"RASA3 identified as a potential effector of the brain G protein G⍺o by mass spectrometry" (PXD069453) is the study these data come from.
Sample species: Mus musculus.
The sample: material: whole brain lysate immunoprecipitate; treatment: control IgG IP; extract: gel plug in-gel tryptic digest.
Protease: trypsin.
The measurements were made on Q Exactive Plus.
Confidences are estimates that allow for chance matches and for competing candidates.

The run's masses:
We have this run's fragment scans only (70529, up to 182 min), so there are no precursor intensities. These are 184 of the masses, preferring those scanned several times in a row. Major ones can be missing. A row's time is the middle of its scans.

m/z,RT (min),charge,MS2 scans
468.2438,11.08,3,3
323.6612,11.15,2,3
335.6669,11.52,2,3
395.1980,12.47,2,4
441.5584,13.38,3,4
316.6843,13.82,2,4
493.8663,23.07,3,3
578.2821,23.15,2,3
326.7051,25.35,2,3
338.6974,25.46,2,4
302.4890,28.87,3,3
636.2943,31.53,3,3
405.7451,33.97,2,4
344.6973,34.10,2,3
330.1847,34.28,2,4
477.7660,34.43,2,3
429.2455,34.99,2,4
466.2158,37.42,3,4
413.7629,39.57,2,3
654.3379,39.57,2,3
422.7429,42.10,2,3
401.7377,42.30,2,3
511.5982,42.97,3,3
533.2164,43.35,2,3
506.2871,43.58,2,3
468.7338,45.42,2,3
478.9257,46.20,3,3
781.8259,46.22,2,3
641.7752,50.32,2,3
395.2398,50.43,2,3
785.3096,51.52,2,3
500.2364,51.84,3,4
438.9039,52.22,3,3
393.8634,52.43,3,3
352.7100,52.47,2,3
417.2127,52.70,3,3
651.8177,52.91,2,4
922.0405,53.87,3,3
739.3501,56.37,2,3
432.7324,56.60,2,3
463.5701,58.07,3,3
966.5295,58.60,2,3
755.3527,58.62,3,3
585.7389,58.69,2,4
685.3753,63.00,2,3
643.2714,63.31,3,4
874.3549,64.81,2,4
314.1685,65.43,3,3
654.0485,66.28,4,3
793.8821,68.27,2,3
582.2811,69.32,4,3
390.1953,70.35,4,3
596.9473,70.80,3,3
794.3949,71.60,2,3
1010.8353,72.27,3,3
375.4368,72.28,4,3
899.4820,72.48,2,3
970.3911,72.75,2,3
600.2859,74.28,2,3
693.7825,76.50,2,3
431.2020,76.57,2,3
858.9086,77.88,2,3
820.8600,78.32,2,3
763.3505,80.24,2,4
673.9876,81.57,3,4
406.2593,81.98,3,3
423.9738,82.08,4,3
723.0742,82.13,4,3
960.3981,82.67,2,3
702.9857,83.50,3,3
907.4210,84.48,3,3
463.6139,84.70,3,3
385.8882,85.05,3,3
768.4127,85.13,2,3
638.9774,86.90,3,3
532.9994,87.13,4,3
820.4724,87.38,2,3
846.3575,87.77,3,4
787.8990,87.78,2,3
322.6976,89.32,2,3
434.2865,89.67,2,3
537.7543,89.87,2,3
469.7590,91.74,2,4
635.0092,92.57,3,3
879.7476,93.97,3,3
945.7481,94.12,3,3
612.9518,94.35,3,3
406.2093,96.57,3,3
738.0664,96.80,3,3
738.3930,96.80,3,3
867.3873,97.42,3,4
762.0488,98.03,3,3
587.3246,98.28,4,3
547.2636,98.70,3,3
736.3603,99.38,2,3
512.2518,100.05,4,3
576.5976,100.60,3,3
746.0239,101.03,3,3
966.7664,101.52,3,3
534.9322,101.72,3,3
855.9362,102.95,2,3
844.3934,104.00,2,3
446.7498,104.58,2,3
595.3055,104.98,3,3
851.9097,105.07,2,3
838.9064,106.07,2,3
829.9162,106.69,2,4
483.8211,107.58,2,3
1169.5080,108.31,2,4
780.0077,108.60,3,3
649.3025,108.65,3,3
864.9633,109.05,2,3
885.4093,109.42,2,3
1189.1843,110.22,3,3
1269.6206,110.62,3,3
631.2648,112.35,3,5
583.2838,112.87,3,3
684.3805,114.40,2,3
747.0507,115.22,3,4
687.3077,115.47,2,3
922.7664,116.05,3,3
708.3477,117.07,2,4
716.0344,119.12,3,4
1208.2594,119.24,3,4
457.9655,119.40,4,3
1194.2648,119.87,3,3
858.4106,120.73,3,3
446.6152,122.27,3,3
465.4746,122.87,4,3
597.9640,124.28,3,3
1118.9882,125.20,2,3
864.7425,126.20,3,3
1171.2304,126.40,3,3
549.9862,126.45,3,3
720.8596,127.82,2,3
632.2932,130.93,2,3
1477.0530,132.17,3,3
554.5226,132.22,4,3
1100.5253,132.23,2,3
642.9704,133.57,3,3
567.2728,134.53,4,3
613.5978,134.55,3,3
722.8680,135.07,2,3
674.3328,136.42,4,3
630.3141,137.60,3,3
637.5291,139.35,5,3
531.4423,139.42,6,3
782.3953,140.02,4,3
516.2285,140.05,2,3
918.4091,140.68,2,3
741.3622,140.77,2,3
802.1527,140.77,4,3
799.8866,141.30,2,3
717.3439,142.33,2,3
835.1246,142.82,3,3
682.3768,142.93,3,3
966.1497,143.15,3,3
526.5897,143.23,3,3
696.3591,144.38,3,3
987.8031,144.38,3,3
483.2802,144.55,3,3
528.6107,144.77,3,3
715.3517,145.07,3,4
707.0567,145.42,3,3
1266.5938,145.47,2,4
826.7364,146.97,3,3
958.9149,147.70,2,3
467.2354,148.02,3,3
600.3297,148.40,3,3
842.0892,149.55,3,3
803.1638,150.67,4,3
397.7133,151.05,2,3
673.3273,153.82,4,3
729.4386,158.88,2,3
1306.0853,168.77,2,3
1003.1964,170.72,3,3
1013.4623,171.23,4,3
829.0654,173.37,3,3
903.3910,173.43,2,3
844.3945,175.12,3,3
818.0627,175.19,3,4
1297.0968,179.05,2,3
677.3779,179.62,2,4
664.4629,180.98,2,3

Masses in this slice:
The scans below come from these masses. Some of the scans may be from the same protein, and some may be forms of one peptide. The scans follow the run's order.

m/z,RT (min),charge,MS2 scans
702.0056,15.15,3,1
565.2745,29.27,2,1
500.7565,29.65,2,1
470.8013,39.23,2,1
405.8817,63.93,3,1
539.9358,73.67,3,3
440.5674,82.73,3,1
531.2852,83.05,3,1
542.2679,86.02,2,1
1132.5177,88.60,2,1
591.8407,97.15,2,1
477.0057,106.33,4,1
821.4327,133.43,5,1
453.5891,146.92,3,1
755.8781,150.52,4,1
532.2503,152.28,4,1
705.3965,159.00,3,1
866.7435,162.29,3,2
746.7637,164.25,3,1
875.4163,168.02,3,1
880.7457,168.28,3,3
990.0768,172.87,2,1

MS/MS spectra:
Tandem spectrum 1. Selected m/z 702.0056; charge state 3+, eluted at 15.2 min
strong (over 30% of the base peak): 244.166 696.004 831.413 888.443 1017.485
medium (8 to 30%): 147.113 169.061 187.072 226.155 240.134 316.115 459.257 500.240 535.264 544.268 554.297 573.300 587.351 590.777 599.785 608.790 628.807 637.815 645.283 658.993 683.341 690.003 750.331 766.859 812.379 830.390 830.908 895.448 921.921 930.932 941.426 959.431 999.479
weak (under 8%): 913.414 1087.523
Annotation:
y1 +K: 147.113
y2 +P: 244.166
y8: 1017.485
y9++ +K: 573.300
b8: 959.431
b9 +K: 1087.523
b9++: 544.268
b15++: 930.932
y2-H2O: 226.155
y8-H2O: 999.479
y8-H2O++: 500.240
b8-H2O: 941.426
b9-H2O++: 535.264
b15-H2O++: 921.921
precursor-H2O+++: 696.004
Call: IGWVC(cam)DLDKAWDQC(cam)IPK
Certainty: very likely

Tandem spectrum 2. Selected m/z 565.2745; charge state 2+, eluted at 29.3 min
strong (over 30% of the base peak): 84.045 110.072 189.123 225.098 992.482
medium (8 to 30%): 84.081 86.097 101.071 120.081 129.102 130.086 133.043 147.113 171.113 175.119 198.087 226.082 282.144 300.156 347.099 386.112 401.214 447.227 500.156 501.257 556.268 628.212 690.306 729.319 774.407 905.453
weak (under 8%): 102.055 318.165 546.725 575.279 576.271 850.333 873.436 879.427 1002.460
Annotation:
y1 +R: 175.119
y6: 774.407
y7 +M: 905.453
y8 +S: 992.482
b2 +HS: 225.098
precursor-H2O++: 556.268
imm E-H2O: 84.045
imm L/I: 86.097
imm Q: 101.071
imm E: 102.055
imm H: 110.072
Call: HSMQTEQIR
Certainty: near certain

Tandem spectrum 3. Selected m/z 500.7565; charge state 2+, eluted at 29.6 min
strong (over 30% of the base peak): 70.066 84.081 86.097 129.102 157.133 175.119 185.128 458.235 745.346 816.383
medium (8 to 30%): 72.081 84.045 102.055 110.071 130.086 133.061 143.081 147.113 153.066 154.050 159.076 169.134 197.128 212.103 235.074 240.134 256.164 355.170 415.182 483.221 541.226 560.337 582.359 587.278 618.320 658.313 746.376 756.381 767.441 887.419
Annotation:
y1 +R: 175.119
y4 +PAD: 458.235
y5 +E: 587.278
y6 +A: 658.313
y7 +S: 745.346
y8 +A: 816.383
y9 +A: 887.419
b2 +IA: 185.128
b3 +A: 256.164
a2: 157.133
int. AA: 143.081
int. AS: 159.076
imm P: 70.066
imm E-H2O: 84.045
imm L/I: 86.097
imm E: 102.055
Call: IAASAEPADR
Certainty: near certain

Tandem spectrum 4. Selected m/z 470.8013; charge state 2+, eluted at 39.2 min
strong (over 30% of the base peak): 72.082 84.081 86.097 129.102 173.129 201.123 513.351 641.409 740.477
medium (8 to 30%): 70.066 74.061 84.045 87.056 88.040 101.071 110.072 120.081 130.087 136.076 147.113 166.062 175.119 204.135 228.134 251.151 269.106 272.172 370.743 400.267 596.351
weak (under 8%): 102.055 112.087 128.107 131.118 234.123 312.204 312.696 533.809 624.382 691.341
Annotation:
y1 +R: 175.119
y2 +P: 272.172
y3 +K: 400.267
y4 +L: 513.351
y5 +Q: 641.409
y6 +V: 740.477
y6++: 370.743
b2 +TV: 201.123
y5-NH3: 624.382
y5-NH3++: 312.696
a1: 74.061
a2: 173.129
int. VQ: 228.134
imm P: 70.066
imm V: 72.082
imm Q-NH3: 84.045
imm K-NH3: 84.081
imm L/I: 86.097
imm Q: 101.071
imm R-NH3: 112.087
Call: TVVQLKPR
Certainty: near certain

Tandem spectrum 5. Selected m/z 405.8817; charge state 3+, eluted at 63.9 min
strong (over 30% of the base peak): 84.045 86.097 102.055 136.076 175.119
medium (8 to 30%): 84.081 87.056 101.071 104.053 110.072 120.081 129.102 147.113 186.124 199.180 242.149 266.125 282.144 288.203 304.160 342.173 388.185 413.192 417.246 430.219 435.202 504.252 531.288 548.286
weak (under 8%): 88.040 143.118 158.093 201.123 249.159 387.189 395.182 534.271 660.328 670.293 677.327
Annotation:
y1 +R: 175.119
y2 +I: 288.203
y3 +E: 417.246
y4 +N: 531.288
y5 +E: 660.328
b3 +NVQ: 342.173
y1-NH3: 158.093
a1: 87.056
a2: 186.124
imm E-H2O: 84.045
imm L/I: 86.097
imm Q: 101.071
imm E: 102.055
Call: NVQLTENEIR
Certainty: near certain

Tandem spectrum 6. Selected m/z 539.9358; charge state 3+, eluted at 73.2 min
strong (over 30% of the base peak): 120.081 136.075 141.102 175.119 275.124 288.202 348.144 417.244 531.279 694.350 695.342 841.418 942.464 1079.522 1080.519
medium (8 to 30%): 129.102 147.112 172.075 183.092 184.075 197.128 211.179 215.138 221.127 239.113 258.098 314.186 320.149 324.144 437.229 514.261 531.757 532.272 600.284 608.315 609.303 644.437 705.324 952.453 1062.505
Annotation: none
Call: unknown

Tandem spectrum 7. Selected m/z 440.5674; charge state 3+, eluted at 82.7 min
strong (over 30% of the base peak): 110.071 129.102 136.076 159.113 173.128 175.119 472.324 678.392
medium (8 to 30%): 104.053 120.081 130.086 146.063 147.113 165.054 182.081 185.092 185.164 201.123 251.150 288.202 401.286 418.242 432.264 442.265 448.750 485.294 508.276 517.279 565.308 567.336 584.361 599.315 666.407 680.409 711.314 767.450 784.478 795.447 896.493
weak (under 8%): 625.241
Annotation:
y1 +R: 175.119
y2 +L: 288.202
y3 +L: 401.286
y4 +A: 472.324
y6 +GH: 666.407
y7 +E: 795.447
y8 +T: 896.493
y8++: 448.750
y9++ +H: 517.279
b6: 711.314
y9-H2O++: 508.276
y10-NH3++: 565.308
a1: 146.063
int. LH: 251.150
imm M: 104.053
imm H: 110.071
Call: (ac)-MLHTEGHALLR
Certainty: near certain

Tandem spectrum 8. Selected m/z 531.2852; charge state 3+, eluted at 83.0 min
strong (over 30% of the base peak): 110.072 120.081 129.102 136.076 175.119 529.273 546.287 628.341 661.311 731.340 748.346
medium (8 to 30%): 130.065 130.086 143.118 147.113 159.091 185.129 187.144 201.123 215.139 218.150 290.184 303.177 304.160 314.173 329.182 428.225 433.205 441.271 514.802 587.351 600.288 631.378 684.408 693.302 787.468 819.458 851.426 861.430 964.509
Annotation:
y1 +K: 147.113
y4 +SGH: 428.225
y5 +T: 529.273
y6 +V: 628.341
b7: 851.426
b8 +L: 964.509
y1-H2O: 129.102
y1-NH3: 130.086
imm H: 110.072
Call: HKDIIDELVTSGHK
Certainty: very likely

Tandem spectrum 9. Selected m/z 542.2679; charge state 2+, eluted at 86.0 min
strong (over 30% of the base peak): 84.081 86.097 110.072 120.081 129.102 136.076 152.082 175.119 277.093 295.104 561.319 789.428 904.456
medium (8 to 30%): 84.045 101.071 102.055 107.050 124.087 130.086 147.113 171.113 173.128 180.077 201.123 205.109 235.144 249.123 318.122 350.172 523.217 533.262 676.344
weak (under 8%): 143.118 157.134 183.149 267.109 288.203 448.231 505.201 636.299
Annotation:
y1 +R: 175.119
y3 +IC(cam): 448.231
y4 +L: 561.319
y5 +D: 676.344
y6 +L: 789.428
y7 +D: 904.456
b1 +(ac)-H: 180.077
b2 +D: 295.104
b4 +LD: 523.217
b5 +L: 636.299
y2-NH3: 318.122
b2-H2O: 277.093
b4-H2O: 505.201
a1: 152.082
a2: 267.109
precursor-H2O++: 533.262
imm L/I: 86.097
imm H: 110.072
Call: (ac)-HDLDLIC(cam)R
Certainty: very likely

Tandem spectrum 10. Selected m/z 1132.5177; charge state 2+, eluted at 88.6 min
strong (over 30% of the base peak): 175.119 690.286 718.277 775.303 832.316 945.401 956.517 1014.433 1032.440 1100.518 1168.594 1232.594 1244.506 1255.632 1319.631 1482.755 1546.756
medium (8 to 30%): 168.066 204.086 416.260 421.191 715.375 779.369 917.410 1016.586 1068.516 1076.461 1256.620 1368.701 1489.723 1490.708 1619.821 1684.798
Annotation:
y1 +R: 175.119
y3 +QI: 416.260
y6 +SM(ox)E: 779.369
y10: 1232.594
y11 +S: 1319.631
y13 +GL: 1489.723
y14 +G: 1546.756
b3 +IFC(cam): 421.191
b5 +C(cam)H: 718.277
b6 +G: 775.303
b7 +G: 832.316
b8 +L: 945.401
b9 +S: 1032.440
b11 +PD: 1244.506
y6-CH4SO: 715.375
y8-CH4SO: 956.517
y10-CH4SO: 1168.594
y11-CH4SO: 1255.632
y12-CH4SO: 1368.701
y14-CH4SO: 1482.755
b9-H2O: 1014.433
a5: 690.286
a8: 917.410
precursor-CH4SO++: 1100.518
Call: IFC(cam)C(cam)HGGLSPDLQSM(ox)EQIR
Certainty: near certain

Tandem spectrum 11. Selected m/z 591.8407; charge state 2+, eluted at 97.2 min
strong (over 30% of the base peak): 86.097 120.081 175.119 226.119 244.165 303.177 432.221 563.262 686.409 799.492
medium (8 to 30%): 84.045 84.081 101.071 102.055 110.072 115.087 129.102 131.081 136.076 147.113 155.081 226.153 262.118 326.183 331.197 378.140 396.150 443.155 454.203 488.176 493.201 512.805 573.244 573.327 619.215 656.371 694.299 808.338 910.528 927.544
Annotation:
y1 +K: 147.113
y2 +P: 244.165
y3 +S: 331.197
y5 +EL: 573.327
y6 +L: 686.409
y7 +L: 799.492
y8 +Q: 927.544
y9++ +P: 512.805
y1-H2O: 129.102
y2-H2O: 226.153
y8-NH3: 910.528
a2: 131.081
imm E-H2O: 84.045
imm K-NH3: 84.081
imm L/I: 86.097
imm Q: 101.071
imm E: 102.055
Call: TGPQLLELSPK
Certainty: near certain

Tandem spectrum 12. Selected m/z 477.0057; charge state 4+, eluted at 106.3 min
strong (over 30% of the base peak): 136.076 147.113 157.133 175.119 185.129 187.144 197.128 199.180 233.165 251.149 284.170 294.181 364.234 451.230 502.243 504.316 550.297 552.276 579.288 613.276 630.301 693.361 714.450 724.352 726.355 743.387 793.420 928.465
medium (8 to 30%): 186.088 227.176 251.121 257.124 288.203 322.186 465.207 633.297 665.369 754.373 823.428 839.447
Annotation:
y1 +K: 147.113
y2 +H: 284.170
y4 +SM: 502.243
y5 +Q: 630.301
y6 +L: 743.387
y8 +GQ: 928.465
b5: 552.276
b7 +LQ: 793.420
y5-NH3: 613.276
y6-NH3: 726.355
b2-H2O: 197.128
a2: 187.144
int. AGQ: 257.124
int. HAL: 322.186
int. LEHA: 451.230
Call: TLEHALQLAGQLQSMHK
Certainty: near certain

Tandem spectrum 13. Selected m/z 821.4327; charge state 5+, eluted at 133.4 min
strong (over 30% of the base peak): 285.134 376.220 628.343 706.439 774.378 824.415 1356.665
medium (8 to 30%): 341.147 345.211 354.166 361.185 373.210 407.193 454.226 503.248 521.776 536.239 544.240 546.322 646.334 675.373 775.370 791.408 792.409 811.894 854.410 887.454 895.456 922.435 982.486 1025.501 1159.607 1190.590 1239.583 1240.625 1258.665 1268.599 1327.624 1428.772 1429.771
Annotation:
y3 +TQK: 376.220
y5 +AV: 546.322
y6 +E: 675.373
y10: 1159.607
y11 +V: 1258.665
y13 +GI: 1428.772
b6: 774.378
b7 +L: 887.454
b15-NH3++: 791.408
y13 iso1: 1429.771
Call: KPQYEQLTAAGQGILSRPGEDPSLHGIVNEQLEAVTQK isolated at M+1
Certainty: toss-up

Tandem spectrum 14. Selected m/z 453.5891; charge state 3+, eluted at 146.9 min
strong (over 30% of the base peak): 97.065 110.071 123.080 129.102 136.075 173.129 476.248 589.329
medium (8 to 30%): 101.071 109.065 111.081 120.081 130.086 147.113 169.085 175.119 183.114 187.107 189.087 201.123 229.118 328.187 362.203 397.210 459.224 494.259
Annotation:
y1 +K: 147.113
y3 +SQ: 362.203
y4 +N: 476.248
y5 +L: 589.329
b2 +LD: 229.118
b3 +V: 328.187
y1-H2O: 129.102
y1-NH3: 130.086
y4-NH3: 459.224
a2: 201.123
imm Q: 101.071
Call: LDVLESLLNSQK
Certainty: near certain

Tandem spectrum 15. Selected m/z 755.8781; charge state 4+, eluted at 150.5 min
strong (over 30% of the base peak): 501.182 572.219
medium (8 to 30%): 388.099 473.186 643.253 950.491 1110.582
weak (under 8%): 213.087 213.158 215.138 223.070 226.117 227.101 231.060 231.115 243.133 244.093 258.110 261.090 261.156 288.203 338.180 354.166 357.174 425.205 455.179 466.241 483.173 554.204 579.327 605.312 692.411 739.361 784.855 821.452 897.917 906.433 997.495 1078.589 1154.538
Annotation:
y2 +YR: 338.180
y3 +Q: 466.241
y4 +L: 579.327
y5 +L: 692.411
y6 +E: 821.452
y7 +E: 950.491
y8 +K: 1078.589
y14++: 906.433
b9: 997.495
b10 +L: 1110.582
y14-NH3++: 897.917
b3-H2O: 244.093
b4-H2O: 357.174
Call: SSSIHKLEDLVQESMEEKEELLQYR
Certainty: very likely

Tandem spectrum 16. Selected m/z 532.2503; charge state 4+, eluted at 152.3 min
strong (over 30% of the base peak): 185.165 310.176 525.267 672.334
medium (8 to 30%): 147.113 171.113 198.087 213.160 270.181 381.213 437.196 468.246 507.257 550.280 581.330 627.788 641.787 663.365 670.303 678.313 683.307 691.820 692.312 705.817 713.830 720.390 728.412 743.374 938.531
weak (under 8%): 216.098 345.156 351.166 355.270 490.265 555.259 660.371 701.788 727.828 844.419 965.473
Annotation: none
Call: no peptide assigned

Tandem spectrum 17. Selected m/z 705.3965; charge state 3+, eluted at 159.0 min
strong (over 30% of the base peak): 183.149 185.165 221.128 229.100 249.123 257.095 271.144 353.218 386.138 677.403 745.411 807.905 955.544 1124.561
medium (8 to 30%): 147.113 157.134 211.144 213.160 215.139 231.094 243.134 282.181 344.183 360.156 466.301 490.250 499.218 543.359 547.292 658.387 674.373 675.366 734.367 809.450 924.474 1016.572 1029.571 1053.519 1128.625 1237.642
Annotation:
y5: 543.359
y6 +D: 658.387
y10: 1128.625
b2 +LV: 213.160
b3-H2O: 282.181
a2: 185.165
Call: LVSDTITQKVEEIDAAILR
Certainty: very likely

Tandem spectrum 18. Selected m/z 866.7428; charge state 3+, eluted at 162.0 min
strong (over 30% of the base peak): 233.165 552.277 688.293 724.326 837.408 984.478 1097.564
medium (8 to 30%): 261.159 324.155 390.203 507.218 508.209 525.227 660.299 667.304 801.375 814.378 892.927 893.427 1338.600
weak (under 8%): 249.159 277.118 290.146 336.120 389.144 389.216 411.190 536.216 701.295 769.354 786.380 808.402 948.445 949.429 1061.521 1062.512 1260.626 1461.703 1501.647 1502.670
Annotation:
y2 +DR: 290.146
y3 +V: 389.216
y4 +Y: 552.277
y6 +GD: 724.326
y7 +L: 837.408
y8 +F: 984.478
y9 +L: 1097.564
y10 +Y: 1260.626
y12 +SN: 1461.703
y15++ +PPE: 892.927
b2 +LF: 261.159
b3 +E: 390.203
b6 +YGG: 667.304
b7 +F: 814.378
b12: 1338.600
b8-H2O: 893.427
a2: 233.165
a7: 786.380
int. FE: 277.118
int. PPE: 324.155
int. GDY: 336.120
int. PPES: 411.190
int. PPESN: 525.227
int. PPESNY: 688.293
Call: LFEYGGFPPESNYLFLGDYVDR
Certainty: near certain

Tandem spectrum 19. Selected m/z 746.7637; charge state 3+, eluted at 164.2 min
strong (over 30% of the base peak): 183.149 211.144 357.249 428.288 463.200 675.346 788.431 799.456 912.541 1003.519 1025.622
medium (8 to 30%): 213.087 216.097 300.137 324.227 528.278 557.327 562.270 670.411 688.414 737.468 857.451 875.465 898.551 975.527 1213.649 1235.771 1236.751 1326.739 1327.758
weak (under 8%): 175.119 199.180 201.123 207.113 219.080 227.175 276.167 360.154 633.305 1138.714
Annotation:
y3 +PLK: 357.249
y4 +A: 428.288
y5 +E: 557.327
y6 +L: 670.411
y7 +E: 799.456
y8 +L: 912.541
y9 +L: 1025.622
y10 +I: 1138.714
y11 +P: 1235.771
b4: 528.278
b5 +F: 675.346
b6 +L: 788.431
b7 +S: 875.465
b8 +Q: 1003.519
b10 +PI: 1213.649
b11 +L: 1326.739
b7-H2O: 857.451
a8: 975.527
int. PI-CO: 183.149
int. IL-CO: 199.180
int. LS: 201.123
int. PI: 211.144
int. SQ: 216.097
int. IL: 227.175
int. PIL: 324.227
Call: (ac)-SREIFLSQPILLELEAPLK
Certainty: toss-up

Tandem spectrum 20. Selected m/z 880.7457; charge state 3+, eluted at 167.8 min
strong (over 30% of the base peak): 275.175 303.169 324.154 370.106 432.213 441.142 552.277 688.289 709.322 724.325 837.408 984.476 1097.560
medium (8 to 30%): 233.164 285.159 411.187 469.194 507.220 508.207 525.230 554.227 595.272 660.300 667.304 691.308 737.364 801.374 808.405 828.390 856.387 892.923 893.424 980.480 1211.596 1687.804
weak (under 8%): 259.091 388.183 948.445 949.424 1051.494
Against scan 18, the neutral mass is about 42.01 Da heavier. Recurring here: scan 18's y4, y6, y7, y8, y9 and y15++. Shifted by that mass: that scan's b2 to 303.169, b3 to 432.213, b6 to 709.322, b7 to 856.387.
Annotation:
y4: 552.277
y5 +D: 667.304
y6 +G: 724.325
y7 +L: 837.408
y8 +F: 984.476
y9 +L: 1097.560
y14: 1687.804
y15++ +P: 892.923
b2 +(ac)-LF: 303.169
b3 +E: 432.213
b4 +Y: 595.272
b6 +GG: 709.322
b7 +F: 856.387
b2-H2O: 285.159
b6-H2O: 691.308
a2: 275.175
a7: 828.390
int. PPE: 324.154
int. PPES: 411.187
int. PPESN: 525.230
int. PPESNY: 688.289
y15++ iso1: 893.424
Call: (ac)-LFEYGGFPPESNYLFLGDYVDR
Certainty: very likely

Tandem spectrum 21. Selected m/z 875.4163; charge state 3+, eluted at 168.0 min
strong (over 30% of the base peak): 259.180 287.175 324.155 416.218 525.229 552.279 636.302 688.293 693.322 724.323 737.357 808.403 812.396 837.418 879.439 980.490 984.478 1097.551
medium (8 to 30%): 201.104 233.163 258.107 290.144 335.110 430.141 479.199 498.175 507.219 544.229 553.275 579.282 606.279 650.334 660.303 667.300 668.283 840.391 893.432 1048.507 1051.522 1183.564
Against scan 18, the neutral mass is about 26.02 Da heavier. Shared peaks include scan 18's y2, y4, y6, y7, y8 and y9. Shifted by that mass: that scan's b2 to 287.175, b3 to 416.218, b6 to 693.322, b7 to 840.391.
Annotation:
y2 +DR: 290.144
y4 +YV: 552.279
y5 +D: 667.300
y6 +G: 724.323
y7 +L: 837.418
y8 +F: 984.478
y9 +L: 1097.551
b2 +(+26)-LF: 287.175
b3 +E: 416.218
b4 +Y: 579.282
b5 +G: 636.302
b6 +G: 693.322
b7 +F: 840.391
a2: 259.180
a7: 812.396
int. PPE: 324.155
int. PPESN: 525.229
int. PPESNY: 688.293
Call: (+26)-LFEYGGFPPESNYLFLGDYVDR
Certainty: very likely

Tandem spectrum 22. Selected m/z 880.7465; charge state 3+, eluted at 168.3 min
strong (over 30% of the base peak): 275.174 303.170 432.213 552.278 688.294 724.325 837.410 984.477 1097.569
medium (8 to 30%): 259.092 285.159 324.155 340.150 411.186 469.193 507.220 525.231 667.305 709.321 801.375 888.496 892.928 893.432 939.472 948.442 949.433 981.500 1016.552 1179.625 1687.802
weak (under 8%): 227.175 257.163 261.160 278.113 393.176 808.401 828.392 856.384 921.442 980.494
The same precursor as scan 20. Recurring here: that scan's y4, y5, y6, y7, y8, y9, y14 and y15++.
Annotation:
y4: 552.278
y5 +D: 667.305
y6 +G: 724.325
y7 +L: 837.410
y8 +F: 984.477
y9 +L: 1097.569
y14: 1687.802
y15++ +P: 892.928
b2 +(ac)-LF: 303.170
b3 +E: 432.213
b6 +YGG: 709.321
b7 +F: 856.384
b2-H2O: 285.159
a2: 275.174
a7: 828.392
int. LF: 261.160
int. NY: 278.113
int. PPE: 324.155
int. PPES: 411.186
int. PPESN: 525.231
int. PPESNY: 688.294
Call: (ac)-LFEYGGFPPESNYLFLGDYVDR
Certainty: very likely

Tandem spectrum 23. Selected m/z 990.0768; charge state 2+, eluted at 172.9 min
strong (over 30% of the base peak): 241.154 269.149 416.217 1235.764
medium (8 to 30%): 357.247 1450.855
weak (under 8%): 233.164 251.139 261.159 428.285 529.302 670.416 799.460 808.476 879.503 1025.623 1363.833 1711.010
Annotation:
y3 +PLK: 357.247
y4 +A: 428.285
y6 +LE: 670.416
y7 +E: 799.460
y9 +LL: 1025.623
y11 +PI: 1235.764
y12 +Q: 1363.833
y13 +S: 1450.855
y15 +FL: 1711.010
b2 +(+26)-EI: 269.149
b3 +F: 416.217
b4 +L: 529.302
b2-H2O: 251.139
a2: 241.154
int. IF-CO: 233.164
int. IF: 261.159
Call: (+26)-EIFLSQPILLELEAPLK
Certainty: very likely

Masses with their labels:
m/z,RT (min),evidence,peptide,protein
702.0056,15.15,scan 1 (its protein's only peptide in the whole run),IGWVC(cam)DLDKAWDQC(cam)IPK,P2rx3 (rests on one peptide)
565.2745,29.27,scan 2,HSMQTEQIR,Ankrd34a
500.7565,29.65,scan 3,IAASAEPADR,Dst
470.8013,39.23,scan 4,TVVQLKPR,Dst
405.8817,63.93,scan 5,NVQLTENEIR,Ppp1ca
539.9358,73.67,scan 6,unlabelled,-
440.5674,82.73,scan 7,(ac)-MLHTEGHALLR,Ankrd34a
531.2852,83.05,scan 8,HKDIIDELVTSGHK,Dst
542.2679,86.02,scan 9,(ac)-HDLDLIC(cam)R,Ppp1ca (or a close relative)
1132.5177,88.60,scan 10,IFC(cam)C(cam)HGGLSPDLQSM(ox)EQIR,Ppp1ca (or a close relative)
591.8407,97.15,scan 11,TGPQLLELSPK,Dst
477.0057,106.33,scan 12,TLEHALQLAGQLQSMHK,Dst
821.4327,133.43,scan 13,KPQYEQLTAAGQGILSRPGEDPSLHGIVNEQLEAVTQK isolated at M+1 (uncertain),"Dst, if the peptide is right"
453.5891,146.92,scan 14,LDVLESLLNSQK,Dst
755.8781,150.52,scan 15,SSSIHKLEDLVQESMEEKEELLQYR,a variant or close relative of Dst
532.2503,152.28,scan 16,unlabelled,-
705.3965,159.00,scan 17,LVSDTITQKVEEIDAAILR,Dst
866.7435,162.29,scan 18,LFEYGGFPPESNYLFLGDYVDR,Ppp1ca (or a close relative)
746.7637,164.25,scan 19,(ac)-SREIFLSQPILLELEAPLK (uncertain),"Ppp1ca (or a close relative), if the peptide is right"
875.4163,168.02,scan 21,(+26)-LFEYGGFPPESNYLFLGDYVDR,Ppp1ca (or a close relative)
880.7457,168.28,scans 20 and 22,(ac)-LFEYGGFPPESNYLFLGDYVDR,Ppp1ca (or a close relative)
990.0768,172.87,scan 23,(+26)-EIFLSQPILLELEAPLK,Ppp1ca (or a close relative)

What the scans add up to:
- Scans 2 and 7: 2 peptides of Ankyrin repeat domain 34A (Ankrd34a, B2RW11). These scans cover residues 1-11 and 471-479 of its 495 residues.
- Scans 3, 4, 8, 11, 12, 14, 15 and 17: 8 peptides of Dystonin (Dst, Q91ZU6) or of its close relatives. Scan 13 may belong here too.
- Scans 5, 9, 10, 18, 20, 21, 22 and 23: 5 peptides of Serine/threonine-protein phosphatase PP1-alpha catalytic subunit (Ppp1ca, P62137). These scans cover residues 27-36, 44-60, 75-96, 169-187 and 239-246 of its 330 residues. 4 of the peptides could also come from a close relative. Scan 19 may belong here too.